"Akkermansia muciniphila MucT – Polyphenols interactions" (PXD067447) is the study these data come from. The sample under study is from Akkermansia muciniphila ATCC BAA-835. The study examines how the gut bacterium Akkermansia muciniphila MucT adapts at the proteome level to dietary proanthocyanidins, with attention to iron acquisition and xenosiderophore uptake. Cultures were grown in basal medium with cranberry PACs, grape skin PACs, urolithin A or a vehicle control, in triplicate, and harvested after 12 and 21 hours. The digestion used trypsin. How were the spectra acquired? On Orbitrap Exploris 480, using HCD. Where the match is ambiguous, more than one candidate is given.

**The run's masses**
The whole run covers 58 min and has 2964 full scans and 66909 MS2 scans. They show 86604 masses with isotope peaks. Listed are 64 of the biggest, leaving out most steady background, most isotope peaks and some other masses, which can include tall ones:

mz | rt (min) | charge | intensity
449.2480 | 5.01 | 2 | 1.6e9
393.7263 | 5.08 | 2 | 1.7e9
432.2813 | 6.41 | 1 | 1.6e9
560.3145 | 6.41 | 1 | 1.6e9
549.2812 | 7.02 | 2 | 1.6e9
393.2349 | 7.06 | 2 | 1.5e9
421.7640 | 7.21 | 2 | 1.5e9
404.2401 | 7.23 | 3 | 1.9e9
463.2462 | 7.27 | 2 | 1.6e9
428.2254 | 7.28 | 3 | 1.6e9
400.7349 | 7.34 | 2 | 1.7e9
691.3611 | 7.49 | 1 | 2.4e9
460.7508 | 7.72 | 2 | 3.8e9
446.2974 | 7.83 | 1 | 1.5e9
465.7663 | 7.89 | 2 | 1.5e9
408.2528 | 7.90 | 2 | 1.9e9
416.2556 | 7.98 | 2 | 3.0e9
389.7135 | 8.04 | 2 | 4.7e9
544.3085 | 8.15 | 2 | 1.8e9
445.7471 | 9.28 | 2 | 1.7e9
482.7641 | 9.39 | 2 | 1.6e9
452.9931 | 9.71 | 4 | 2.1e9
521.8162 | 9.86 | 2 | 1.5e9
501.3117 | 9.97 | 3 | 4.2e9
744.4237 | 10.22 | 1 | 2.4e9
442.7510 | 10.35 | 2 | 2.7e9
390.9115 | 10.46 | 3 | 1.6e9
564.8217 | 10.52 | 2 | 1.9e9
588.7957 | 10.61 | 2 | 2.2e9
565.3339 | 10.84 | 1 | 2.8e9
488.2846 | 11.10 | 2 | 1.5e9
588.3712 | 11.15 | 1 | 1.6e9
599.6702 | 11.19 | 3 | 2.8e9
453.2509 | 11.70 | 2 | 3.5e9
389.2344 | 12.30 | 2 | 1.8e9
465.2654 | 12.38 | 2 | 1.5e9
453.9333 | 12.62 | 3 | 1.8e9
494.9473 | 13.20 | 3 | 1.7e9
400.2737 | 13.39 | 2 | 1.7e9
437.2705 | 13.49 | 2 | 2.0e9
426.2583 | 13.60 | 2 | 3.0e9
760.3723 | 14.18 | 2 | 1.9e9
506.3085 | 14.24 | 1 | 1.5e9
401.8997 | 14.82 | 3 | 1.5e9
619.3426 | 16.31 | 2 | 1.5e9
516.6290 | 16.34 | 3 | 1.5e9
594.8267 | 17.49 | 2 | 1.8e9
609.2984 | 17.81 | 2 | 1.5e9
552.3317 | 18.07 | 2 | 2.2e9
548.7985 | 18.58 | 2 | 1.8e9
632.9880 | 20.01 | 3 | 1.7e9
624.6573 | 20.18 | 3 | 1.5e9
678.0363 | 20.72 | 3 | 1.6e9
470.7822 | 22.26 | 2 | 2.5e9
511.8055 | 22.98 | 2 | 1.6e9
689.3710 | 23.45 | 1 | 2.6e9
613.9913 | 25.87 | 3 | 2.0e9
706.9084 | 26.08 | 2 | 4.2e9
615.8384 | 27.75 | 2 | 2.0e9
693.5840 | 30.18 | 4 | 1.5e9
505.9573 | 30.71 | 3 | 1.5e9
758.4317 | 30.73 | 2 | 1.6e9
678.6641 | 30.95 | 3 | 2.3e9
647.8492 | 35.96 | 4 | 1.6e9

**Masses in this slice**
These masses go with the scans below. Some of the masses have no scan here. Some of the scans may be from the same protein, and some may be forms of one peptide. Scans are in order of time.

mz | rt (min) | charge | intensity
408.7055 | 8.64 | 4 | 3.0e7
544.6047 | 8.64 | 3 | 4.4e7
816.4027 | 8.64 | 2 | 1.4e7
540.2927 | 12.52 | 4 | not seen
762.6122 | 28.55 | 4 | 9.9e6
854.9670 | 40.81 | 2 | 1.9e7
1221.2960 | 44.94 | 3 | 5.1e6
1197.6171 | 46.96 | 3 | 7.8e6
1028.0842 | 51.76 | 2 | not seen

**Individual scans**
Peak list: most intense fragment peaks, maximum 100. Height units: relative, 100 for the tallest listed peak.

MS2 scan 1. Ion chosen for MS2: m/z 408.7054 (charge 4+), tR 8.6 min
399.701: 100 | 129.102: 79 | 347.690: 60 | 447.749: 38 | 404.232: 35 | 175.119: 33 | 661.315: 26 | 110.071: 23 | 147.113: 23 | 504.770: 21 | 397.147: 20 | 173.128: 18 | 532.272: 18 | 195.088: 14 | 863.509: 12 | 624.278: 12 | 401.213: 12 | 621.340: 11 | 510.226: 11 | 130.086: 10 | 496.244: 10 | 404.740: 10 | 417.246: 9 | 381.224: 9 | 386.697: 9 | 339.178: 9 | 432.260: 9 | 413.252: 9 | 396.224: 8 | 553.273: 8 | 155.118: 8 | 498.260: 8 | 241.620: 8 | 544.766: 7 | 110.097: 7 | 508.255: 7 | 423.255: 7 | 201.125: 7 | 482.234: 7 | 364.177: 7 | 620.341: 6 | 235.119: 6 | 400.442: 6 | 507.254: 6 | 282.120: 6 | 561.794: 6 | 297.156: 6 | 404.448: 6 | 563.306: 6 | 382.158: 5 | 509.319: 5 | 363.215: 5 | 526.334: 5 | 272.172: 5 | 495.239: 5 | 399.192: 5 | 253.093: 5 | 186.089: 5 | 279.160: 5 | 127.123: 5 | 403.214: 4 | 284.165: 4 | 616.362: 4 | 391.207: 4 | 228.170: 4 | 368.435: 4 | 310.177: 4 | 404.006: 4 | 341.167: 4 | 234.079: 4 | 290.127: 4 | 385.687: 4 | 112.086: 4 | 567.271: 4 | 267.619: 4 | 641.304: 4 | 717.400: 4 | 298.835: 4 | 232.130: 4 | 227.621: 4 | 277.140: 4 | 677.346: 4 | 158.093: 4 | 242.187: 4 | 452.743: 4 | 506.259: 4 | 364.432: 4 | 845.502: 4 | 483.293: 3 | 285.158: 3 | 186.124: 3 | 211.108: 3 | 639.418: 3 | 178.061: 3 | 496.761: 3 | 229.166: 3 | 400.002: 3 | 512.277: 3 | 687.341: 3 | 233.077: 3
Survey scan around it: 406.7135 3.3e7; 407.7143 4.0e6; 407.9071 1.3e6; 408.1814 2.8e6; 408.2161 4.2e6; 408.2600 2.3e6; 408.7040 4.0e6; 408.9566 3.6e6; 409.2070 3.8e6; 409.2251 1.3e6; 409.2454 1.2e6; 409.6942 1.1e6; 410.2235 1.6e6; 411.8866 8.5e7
Peak annotations:
- 175.12: y1 +R
- 401.21: y3 +PE
- 279.16: y4(2+) +R
- 347.69: y5(2+) +H
- 232.13: y5(3+)
- 404.23: y6(2+) +I
- 447.75: y7(2+) +S
- 298.84: y7(3+)
- 504.77: y8(2+) +N
- 561.79: y9(2+) +N
- 282.12: b3 +SGH
- 397.15: b4 +D
- 510.23: b5 +L
- 624.28: b6 +N
- 158.09: y1-NH3
- 677.35: y5-NH3
- 339.18: y5-NH3(2+)
- 553.27: y9-NH3(2+)
- 482.23: a5
- 404.45: precursor-NH3(4+)
- 110.07: imm(H)
- 112.09: imm(R-NH3)
Peptide call: SGHDLNNSIHRPER [high, 99%]
From: Methanolan biosynthesis EpsI domain-containing protein (Amuc_1469, B2UL18)

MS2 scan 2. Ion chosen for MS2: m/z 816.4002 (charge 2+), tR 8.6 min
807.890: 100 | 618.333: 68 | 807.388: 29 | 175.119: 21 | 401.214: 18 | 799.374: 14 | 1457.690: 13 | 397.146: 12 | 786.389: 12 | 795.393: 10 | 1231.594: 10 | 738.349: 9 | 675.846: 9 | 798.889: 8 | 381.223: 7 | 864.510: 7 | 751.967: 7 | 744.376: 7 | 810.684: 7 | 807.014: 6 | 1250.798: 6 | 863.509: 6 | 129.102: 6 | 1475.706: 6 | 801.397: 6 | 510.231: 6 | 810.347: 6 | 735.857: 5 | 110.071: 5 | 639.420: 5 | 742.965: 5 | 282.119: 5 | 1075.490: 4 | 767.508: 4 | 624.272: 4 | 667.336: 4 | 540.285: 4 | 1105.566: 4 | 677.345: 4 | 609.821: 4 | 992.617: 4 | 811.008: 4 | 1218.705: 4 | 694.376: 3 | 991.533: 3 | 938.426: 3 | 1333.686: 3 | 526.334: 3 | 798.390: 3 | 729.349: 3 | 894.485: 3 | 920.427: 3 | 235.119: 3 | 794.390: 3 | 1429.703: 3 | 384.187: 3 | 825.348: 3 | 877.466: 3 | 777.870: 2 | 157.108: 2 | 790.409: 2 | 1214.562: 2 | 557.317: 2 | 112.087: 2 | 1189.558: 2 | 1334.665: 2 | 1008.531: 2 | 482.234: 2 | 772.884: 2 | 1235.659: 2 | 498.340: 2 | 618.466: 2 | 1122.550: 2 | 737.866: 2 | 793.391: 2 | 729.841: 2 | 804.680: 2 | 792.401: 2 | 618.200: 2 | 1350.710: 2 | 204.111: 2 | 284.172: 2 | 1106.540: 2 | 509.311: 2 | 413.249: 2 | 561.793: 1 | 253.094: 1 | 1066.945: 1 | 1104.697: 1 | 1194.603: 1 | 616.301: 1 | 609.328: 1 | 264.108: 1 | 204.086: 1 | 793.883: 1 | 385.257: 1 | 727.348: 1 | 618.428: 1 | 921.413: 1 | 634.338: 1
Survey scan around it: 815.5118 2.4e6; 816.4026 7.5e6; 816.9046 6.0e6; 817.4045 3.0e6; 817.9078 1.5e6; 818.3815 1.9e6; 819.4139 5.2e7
The same neutral mass as scan 1, in a different charge state and at about the same time. The peaks in common include scan 1's b3, b4, b5, b6, y1, y3 and y9(2+).
Peak annotations:
- 175.12: y1 +R
- 401.21: y3 +PE
- 557.32: y4 +R
- 694.38: y5 +H
- 894.49: y7 +SI
- 1008.53: y8 +N
- 561.79: y9(2+) +N
- 1235.66: y10 +L
- 618.33: y10(2+)
- 675.85: y11(2+) +D
- 744.38: y12(2+) +H
- 772.88: y13(2+) +G
- 282.12: b3 +SGH
- 397.15: b4 +D
- 510.23: b5 +L
- 624.27: b6 +N
- 825.35: b8 +NS
- 938.43: b9 +I
- 1075.49: b10 +H
- 1231.59: b11 +R
- 616.30: b11(2+)
- 1457.69: b13 +PE
- 729.35: b13(2+)
- 157.11: y1-H2O
- 384.19: y3-NH3
- 540.29: y4-NH3
- 677.35: y5-NH3
- 877.47: y7-NH3
- 609.33: y10-H2O(2+)
- 609.82: y10-NH3(2+)
- 667.34: y11-NH3(2+)
- 735.86: y12-NH3(2+)
- 264.11: b3-H2O
- 920.43: b9-H2O
- 921.41: b9-NH3
- 1214.56: b11-NH3
- 482.23: a5
- 807.89: precursor-NH3(2+)
- 253.09: int. HD
- 110.07: imm(H)
- 112.09: imm(R-NH3)
Peptide call: SGHDLNNSIHRPER [fairly high, 90%]
From: Methanolan biosynthesis EpsI domain-containing protein (Amuc_1469, B2UL18)

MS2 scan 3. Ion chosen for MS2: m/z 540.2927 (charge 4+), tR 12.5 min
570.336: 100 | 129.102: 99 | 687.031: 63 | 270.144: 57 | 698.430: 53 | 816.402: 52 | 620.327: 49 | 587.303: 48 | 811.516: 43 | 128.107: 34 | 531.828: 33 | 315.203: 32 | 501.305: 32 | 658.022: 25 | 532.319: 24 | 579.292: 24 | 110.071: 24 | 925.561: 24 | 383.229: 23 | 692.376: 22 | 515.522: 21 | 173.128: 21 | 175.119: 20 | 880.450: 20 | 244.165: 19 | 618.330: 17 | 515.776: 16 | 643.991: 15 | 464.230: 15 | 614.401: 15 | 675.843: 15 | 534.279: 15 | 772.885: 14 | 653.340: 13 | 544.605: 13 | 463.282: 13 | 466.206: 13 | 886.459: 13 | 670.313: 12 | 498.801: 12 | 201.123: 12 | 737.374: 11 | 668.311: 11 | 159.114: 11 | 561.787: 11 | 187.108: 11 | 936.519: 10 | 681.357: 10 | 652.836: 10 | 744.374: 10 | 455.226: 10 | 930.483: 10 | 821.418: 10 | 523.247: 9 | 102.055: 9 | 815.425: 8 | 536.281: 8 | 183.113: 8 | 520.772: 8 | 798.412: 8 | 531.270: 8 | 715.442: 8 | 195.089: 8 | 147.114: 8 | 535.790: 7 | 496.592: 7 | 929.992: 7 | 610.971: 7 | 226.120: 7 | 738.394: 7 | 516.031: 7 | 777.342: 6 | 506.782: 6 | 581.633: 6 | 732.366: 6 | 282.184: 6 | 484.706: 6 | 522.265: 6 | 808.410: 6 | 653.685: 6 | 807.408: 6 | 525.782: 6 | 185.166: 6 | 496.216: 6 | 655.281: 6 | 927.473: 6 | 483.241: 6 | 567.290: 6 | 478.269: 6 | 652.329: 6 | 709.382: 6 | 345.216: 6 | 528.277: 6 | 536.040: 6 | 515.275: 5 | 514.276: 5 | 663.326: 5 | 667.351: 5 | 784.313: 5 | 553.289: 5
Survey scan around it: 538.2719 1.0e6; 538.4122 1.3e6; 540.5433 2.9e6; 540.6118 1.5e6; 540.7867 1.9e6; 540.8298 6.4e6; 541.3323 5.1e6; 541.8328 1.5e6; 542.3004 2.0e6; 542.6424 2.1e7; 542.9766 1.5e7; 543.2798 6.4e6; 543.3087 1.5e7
Compared with scan 2, this peptide measures about 526.36 Da heavier. Shared peaks include that scan's y1, y9(2+), y10(2+), y11(2+), y12(2+) and y13(2+).
Peak annotations:
- 175.12: y1 +R
- 561.79: y9(2+)
- 618.33: y10(2+) +L
- 675.84: y11(2+) +D
- 744.37: y12(2+) +H
- 496.59: y12(3+)
- 772.89: y13(2+) +G
- 816.40: y14(2+) +S
- 544.61: y14(3+)
- 880.45: y15(2+) +K
- 587.30: y15(3+)
- 929.99: y16(2+) +V
- 620.33: y16(3+)
- 658.02: y17(3+) +I
- 687.03: y18(3+) +S
- 515.52: y18(4+)
- 187.11: b2 +VS
- 807.41: y14-H2O(2+)
- 282.18: b3-H2O
- 667.35: b13-H2O(2+)
- 159.11: a2
- 535.79: precursor-H2O(4+)
- 536.04: precursor-NH3(4+)
- 315.20: int. VKS
- 102.06: imm(E)
- 110.07: imm(H)
- 515.78: y18(4+)+i
- 516.03: y18(4+)+2i
Peptide call: VSIVKSGHDLNNSIHRPER [high, 99%]
From: Methanolan biosynthesis EpsI domain-containing protein (Amuc_1469, B2UL18)

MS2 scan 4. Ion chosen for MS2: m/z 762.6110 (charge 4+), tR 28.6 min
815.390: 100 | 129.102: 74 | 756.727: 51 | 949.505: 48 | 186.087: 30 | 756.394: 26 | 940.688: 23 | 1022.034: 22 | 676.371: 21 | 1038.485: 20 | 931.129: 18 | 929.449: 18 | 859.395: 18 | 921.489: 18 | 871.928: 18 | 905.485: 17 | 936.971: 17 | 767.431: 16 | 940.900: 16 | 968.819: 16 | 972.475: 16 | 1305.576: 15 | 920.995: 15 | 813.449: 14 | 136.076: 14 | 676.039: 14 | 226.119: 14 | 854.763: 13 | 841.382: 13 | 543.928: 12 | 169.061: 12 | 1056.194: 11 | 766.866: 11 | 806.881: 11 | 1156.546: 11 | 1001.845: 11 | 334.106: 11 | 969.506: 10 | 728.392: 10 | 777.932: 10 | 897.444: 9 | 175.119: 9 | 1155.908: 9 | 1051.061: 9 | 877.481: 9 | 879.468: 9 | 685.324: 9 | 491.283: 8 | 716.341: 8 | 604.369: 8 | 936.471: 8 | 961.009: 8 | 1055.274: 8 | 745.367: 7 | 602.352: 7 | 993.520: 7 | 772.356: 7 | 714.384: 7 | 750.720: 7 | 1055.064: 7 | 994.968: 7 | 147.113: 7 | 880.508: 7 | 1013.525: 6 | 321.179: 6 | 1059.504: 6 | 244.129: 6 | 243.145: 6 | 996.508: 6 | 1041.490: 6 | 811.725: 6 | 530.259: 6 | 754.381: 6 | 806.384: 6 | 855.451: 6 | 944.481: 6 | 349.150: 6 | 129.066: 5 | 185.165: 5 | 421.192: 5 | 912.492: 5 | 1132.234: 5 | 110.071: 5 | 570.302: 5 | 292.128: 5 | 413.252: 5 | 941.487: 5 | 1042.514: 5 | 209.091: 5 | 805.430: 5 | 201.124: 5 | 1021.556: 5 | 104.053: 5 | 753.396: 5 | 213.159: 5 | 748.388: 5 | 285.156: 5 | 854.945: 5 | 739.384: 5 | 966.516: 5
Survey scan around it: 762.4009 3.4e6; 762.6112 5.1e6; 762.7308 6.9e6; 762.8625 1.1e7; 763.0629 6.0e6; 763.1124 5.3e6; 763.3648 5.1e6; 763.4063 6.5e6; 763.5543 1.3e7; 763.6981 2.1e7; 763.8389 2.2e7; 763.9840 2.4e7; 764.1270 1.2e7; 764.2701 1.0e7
Peak annotations:
- 175.12: y1 +R
- 716.34: y12(2+)
- 766.87: y13(2+) +T
- 815.39: y14(2+) +P
- 543.93: y14(3+)
- 871.93: y15(2+) +L
- 929.45: y16(2+) +D
- 994.97: y17(2+) +M
- 1038.49: y18(2+) +S
- 570.30: b5
- 685.32: b6 +D
- 772.36: b7 +S
- 859.40: b8 +S
- 972.48: b9 +I
- 1059.50: b10 +S
- 530.26: b10(2+)
- 1305.58: b12 +MD
- 806.38: y14-H2O(2+)
- 806.88: y14-NH3(2+)
- 841.38: b8-H2O
- 421.19: b8-H2O(2+)
- 1041.49: b10-H2O
- 944.48: a9
- 334.11: int. SMD
- 104.05: imm(M)
- 110.07: imm(H)
- 136.08: imm(Y)
Peptide call: RGEVQDSSISMDLPTGMNPYGWHGTRR [fairly high, 90%]
From: Methanolan biosynthesis EpsI domain-containing protein (Amuc_1469, B2UL18)

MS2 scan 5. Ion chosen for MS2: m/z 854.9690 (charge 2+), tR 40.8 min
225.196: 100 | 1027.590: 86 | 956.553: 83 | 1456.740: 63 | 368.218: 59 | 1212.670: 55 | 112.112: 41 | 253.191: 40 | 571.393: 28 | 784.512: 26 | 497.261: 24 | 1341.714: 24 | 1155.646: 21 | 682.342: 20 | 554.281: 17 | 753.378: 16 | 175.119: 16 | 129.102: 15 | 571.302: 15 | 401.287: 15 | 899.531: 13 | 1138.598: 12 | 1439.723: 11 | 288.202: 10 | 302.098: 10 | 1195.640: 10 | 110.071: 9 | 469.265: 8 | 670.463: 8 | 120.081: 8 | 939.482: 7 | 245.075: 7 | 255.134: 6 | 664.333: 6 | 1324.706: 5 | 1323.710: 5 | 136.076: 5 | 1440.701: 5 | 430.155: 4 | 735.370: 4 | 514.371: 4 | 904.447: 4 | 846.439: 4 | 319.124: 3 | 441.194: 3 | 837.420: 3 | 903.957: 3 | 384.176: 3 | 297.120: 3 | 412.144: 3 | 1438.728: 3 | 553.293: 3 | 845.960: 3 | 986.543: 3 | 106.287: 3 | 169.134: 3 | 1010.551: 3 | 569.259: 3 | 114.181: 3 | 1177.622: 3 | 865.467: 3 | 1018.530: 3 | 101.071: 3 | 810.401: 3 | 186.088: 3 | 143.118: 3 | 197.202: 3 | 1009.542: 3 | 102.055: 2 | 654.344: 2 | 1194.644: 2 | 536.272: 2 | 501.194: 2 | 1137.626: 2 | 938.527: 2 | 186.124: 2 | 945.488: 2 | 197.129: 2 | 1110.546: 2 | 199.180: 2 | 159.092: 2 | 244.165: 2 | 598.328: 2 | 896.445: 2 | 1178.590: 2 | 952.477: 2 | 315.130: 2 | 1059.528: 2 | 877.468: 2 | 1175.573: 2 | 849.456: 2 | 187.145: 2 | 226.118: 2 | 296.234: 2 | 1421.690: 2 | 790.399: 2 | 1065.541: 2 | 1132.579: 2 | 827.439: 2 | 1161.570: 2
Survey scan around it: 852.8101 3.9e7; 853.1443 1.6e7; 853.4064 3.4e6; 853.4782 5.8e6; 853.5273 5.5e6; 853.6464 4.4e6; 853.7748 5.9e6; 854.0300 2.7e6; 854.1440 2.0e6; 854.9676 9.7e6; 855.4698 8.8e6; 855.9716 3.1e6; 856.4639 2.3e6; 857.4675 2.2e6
Peak annotations: -
Peptide call: no peptide assigned

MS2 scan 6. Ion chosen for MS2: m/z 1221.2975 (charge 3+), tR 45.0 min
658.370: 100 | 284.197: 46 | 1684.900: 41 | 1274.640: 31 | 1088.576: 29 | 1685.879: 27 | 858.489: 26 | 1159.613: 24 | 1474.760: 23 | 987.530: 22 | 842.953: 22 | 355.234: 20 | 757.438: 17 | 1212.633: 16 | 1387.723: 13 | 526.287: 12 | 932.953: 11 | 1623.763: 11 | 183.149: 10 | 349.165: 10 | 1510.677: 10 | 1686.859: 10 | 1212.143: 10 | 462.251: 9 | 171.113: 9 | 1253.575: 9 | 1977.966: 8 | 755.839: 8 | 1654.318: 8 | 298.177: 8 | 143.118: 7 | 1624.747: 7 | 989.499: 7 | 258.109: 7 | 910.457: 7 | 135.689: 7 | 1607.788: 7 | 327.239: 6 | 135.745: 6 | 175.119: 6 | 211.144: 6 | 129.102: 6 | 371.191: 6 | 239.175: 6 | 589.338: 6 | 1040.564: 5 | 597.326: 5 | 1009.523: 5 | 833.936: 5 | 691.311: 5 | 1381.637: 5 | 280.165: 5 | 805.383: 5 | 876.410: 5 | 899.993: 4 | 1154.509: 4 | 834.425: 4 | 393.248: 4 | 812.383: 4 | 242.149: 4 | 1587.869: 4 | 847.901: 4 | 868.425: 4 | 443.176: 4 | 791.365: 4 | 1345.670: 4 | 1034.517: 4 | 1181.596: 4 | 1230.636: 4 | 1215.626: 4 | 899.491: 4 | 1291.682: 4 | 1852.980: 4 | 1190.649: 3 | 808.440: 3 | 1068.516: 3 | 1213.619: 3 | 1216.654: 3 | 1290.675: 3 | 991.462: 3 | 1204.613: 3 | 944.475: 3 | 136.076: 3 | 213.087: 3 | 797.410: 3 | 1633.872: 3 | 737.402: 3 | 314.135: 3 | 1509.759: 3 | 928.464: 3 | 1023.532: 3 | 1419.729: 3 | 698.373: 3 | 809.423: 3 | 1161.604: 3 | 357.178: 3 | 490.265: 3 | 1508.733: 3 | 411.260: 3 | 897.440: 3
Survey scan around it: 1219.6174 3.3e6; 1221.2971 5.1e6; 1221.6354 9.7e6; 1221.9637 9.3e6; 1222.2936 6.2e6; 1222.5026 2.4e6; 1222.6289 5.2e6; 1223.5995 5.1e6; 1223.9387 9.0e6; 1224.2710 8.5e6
Peak annotations:
- 175.12: y1 +R
- 349.17: y2 +C(pam)
- 462.25: y3 +L
- 658.37: y5 +PV
- 757.44: y6 +V
- 858.49: y7 +T
- 987.53: y8 +E
- 1088.58: y9 +T
- 1274.64: y11 +DA
- 1387.72: y12 +L
- 1474.76: y13 +S
- 1684.90: y15 +PI
- 842.95: y15(2+)
- 899.49: y16(2+) +L
- 1654.32: y29(2+)
- 171.11: b2 +GI
- 284.20: b3 +L
- 355.23: b4 +A
- 797.41: b8
- 944.48: b9 +F
- 1159.61: b11 +SK
- 1230.64: b12 +A
- 1345.67: b13 +D
- 1508.73: b14 +Y
- 1607.79: b15 +V
- 868.43: b16(2+) +Q
- 932.95: b17(2+) +E
- 1977.97: b18 +L
- 989.50: b18(2+)
- 833.94: y15-H2O(2+)
- 1212.63: b12-H2O
- 1213.62: b12-NH3
- 143.12: a2
- 327.24: a4
- 1215.63: precursor-NH3(3+)
- 183.15: int. LP-CO
- 211.14: int. LP
- 213.09: int. PD
- 258.11: int. QE
- 280.17: int. PIS-H2O
- 298.18: int. PIS
- 314.14: int. PDT
- 357.18: int. VQE
- 371.19: int. QEL
- 411.26: int. LPIS
- 443.18: int. PDTE
- 526.29: int. PISLD
- 597.33: int. PISLDA
- 136.08: imm(Y)
- 899.99: y16(2+)+i
Peptide call: GILAPDTEFSKADYVQELPISLDATETVPVLC(pam)R [fairly high, 90%]
From: Methanolan biosynthesis EpsI domain-containing protein (Amuc_1469, B2UL18)

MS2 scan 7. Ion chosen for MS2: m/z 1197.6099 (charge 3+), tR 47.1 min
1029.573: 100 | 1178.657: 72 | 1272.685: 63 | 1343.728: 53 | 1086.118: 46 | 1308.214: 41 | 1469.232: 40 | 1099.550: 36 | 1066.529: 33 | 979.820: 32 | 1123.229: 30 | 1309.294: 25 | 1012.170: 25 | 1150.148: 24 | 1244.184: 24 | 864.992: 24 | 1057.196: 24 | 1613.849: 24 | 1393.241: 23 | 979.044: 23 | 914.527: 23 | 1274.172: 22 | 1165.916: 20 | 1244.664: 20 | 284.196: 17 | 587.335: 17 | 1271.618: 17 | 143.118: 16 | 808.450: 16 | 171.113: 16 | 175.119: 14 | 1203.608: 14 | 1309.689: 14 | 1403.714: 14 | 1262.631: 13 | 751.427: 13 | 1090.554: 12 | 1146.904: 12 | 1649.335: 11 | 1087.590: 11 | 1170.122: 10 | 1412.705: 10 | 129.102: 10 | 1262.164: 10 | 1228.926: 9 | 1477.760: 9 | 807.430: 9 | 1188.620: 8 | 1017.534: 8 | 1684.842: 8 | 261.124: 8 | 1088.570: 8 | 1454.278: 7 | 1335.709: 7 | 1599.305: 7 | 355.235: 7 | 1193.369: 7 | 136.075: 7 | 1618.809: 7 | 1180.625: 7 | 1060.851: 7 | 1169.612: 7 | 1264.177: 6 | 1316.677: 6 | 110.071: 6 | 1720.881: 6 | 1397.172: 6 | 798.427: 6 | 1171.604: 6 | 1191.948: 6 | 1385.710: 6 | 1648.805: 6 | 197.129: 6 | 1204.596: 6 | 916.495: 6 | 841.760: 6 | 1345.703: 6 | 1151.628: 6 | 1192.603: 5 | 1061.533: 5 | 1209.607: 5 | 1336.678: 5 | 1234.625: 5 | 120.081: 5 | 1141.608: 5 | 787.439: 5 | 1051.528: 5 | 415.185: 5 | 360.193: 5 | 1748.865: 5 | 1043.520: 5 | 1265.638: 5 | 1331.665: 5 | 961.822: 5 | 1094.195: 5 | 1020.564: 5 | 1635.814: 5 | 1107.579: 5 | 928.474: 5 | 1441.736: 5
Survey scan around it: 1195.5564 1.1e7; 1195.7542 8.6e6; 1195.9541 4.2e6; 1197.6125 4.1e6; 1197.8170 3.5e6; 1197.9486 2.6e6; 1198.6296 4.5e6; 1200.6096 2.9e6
Relative to scan 6, this peptide measures about 71.06 Da lighter. Recurring here: scan 6's b2, b3, b4 and y1. Shifted by that mass: scan 6's y7 to 787.44, y9 to 1017.53, y12 to 1316.68, y13 to 1403.71, y15 to 1613.85.
Peak annotations:
- 175.12: y1 +R
- 587.34: y5
- 787.44: y7 +TV
- 916.50: y8 +E
- 1017.53: y9 +T
- 1088.57: y10 +A
- 1203.61: y11 +D
- 1316.68: y12 +L
- 1403.71: y13 +S
- 1613.85: y15 +PI
- 807.43: y15(2+)
- 1618.81: y29(2+)
- 171.11: b2 +GI
- 284.20: b3 +L
- 355.24: b4 +A
- 1385.71: y13-H2O
- 798.43: y15-H2O(2+)
- 1141.61: b11-H2O
- 143.12: a2
- 1191.95: precursor-NH3(3+)
- 120.08: imm(F)
- 136.08: imm(Y)
Peptide call: GILAPDTEFSKADYVQELPISLDATETVPVLCR [fairly high, 90%]
From: Methanolan biosynthesis EpsI domain-containing protein (Amuc_1469, B2UL18)

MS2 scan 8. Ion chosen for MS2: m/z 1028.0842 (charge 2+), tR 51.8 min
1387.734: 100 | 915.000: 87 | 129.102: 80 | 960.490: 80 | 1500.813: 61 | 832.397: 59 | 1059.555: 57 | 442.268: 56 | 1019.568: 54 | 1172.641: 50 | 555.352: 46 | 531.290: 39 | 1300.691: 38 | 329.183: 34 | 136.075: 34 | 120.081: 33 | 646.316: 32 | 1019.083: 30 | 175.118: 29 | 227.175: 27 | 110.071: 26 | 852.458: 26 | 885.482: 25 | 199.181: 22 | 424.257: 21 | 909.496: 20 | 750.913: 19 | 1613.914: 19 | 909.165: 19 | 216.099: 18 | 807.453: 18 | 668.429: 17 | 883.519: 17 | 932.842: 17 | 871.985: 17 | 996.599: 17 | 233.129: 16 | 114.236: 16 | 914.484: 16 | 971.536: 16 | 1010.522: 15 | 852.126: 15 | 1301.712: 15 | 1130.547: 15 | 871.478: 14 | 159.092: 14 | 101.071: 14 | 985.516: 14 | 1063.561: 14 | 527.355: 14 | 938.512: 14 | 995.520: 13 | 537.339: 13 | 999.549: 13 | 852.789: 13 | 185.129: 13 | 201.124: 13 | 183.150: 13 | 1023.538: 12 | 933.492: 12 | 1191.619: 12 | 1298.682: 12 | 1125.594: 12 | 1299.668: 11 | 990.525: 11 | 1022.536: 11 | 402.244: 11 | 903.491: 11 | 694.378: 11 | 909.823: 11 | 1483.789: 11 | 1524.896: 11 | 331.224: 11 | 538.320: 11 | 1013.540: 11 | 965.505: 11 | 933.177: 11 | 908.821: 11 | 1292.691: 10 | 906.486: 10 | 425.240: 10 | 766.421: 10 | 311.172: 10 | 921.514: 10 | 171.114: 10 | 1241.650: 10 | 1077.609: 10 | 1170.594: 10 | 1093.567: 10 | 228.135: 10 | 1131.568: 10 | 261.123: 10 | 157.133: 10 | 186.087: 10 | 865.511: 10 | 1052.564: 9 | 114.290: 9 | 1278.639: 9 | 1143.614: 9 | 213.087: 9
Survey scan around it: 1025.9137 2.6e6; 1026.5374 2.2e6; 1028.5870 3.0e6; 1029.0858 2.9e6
Peak annotations:
- 175.12: y1 +R
- 402.24: y3 +LN
- 531.29: y4 +E
- 646.32: y5 +D
- 832.40: y6 +W
- 960.49: y7 +K
- 1059.56: y8 +V
- 1172.64: y9 +L
- 1300.69: y10 +Q
- 1387.73: y11 +S
- 694.38: y11(2+)
- 1500.81: y12 +L
- 750.91: y12(2+)
- 1613.91: y13 +L
- 807.45: y13(2+)
- 871.48: y14(2+) +Q
- 915.00: y15(2+) +S
- 971.54: y16(2+) +I
- 227.18: b2 +LI
- 442.27: b4 +SQ
- 555.35: b5 +L
- 668.43: b6 +L
- 883.52: b8 +SQ
- 996.60: b9 +L
- 1524.90: b13
- 1483.79: y12-NH3
- 906.49: y15-NH3(2+)
- 424.26: b4-H2O
- 425.24: b4-NH3
- 537.34: b5-H2O
- 538.32: b5-NH3
- 865.51: b8-H2O
- 199.18: a2
- 527.36: a5
- 1019.08: precursor-H2O(2+)
- 1019.57: precursor-NH3(2+)
- 201.12: int. IS
- 216.10: int. SQ
- 228.14: int. LN
- 311.17: int. ISQ-H2O
- 329.18: int. ISQ
- 101.07: imm(Q)
- 159.09: imm(W)
- 871.99: y14(2+)+i
Peptide call: LISQLLSQLVKWDELNR [high, 99%]
From: Methanolan biosynthesis EpsI domain-containing protein (Amuc_1469, B2UL18)

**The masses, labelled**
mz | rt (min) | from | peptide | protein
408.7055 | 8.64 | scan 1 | SGHDLNNSIHRPER | Methanolan biosynthesis EpsI domain-containing protein (B2UL18)
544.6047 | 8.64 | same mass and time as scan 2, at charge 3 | SGHDLNNSIHRPER | Methanolan biosynthesis EpsI domain-containing protein (B2UL18)
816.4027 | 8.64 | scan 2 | SGHDLNNSIHRPER | Methanolan biosynthesis EpsI domain-containing protein (B2UL18)
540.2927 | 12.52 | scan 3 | VSIVKSGHDLNNSIHRPER | Methanolan biosynthesis EpsI domain-containing protein (B2UL18)
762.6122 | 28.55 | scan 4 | RGEVQDSSISMDLPTGMNPYGWHGTRR | Methanolan biosynthesis EpsI domain-containing protein (B2UL18)
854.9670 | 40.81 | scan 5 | unknown | -
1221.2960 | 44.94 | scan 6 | GILAPDTEFSKADYVQELPISLDATETVPVLC(pam)R | Methanolan biosynthesis EpsI domain-containing protein (B2UL18)
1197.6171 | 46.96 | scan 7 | GILAPDTEFSKADYVQELPISLDATETVPVLCR | Methanolan biosynthesis EpsI domain-containing protein (B2UL18)
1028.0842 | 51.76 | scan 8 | LISQLLSQLVKWDELNR | Methanolan biosynthesis EpsI domain-containing protein (B2UL18)

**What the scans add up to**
- Scans 1, 2, 3, 4, 6, 7 and 8: 5 peptides of Methanolan biosynthesis EpsI domain-containing protein (Amuc_1469, B2UL18). These scans cover residues 28-54, 62-113 and 224-240 of its 240 residues.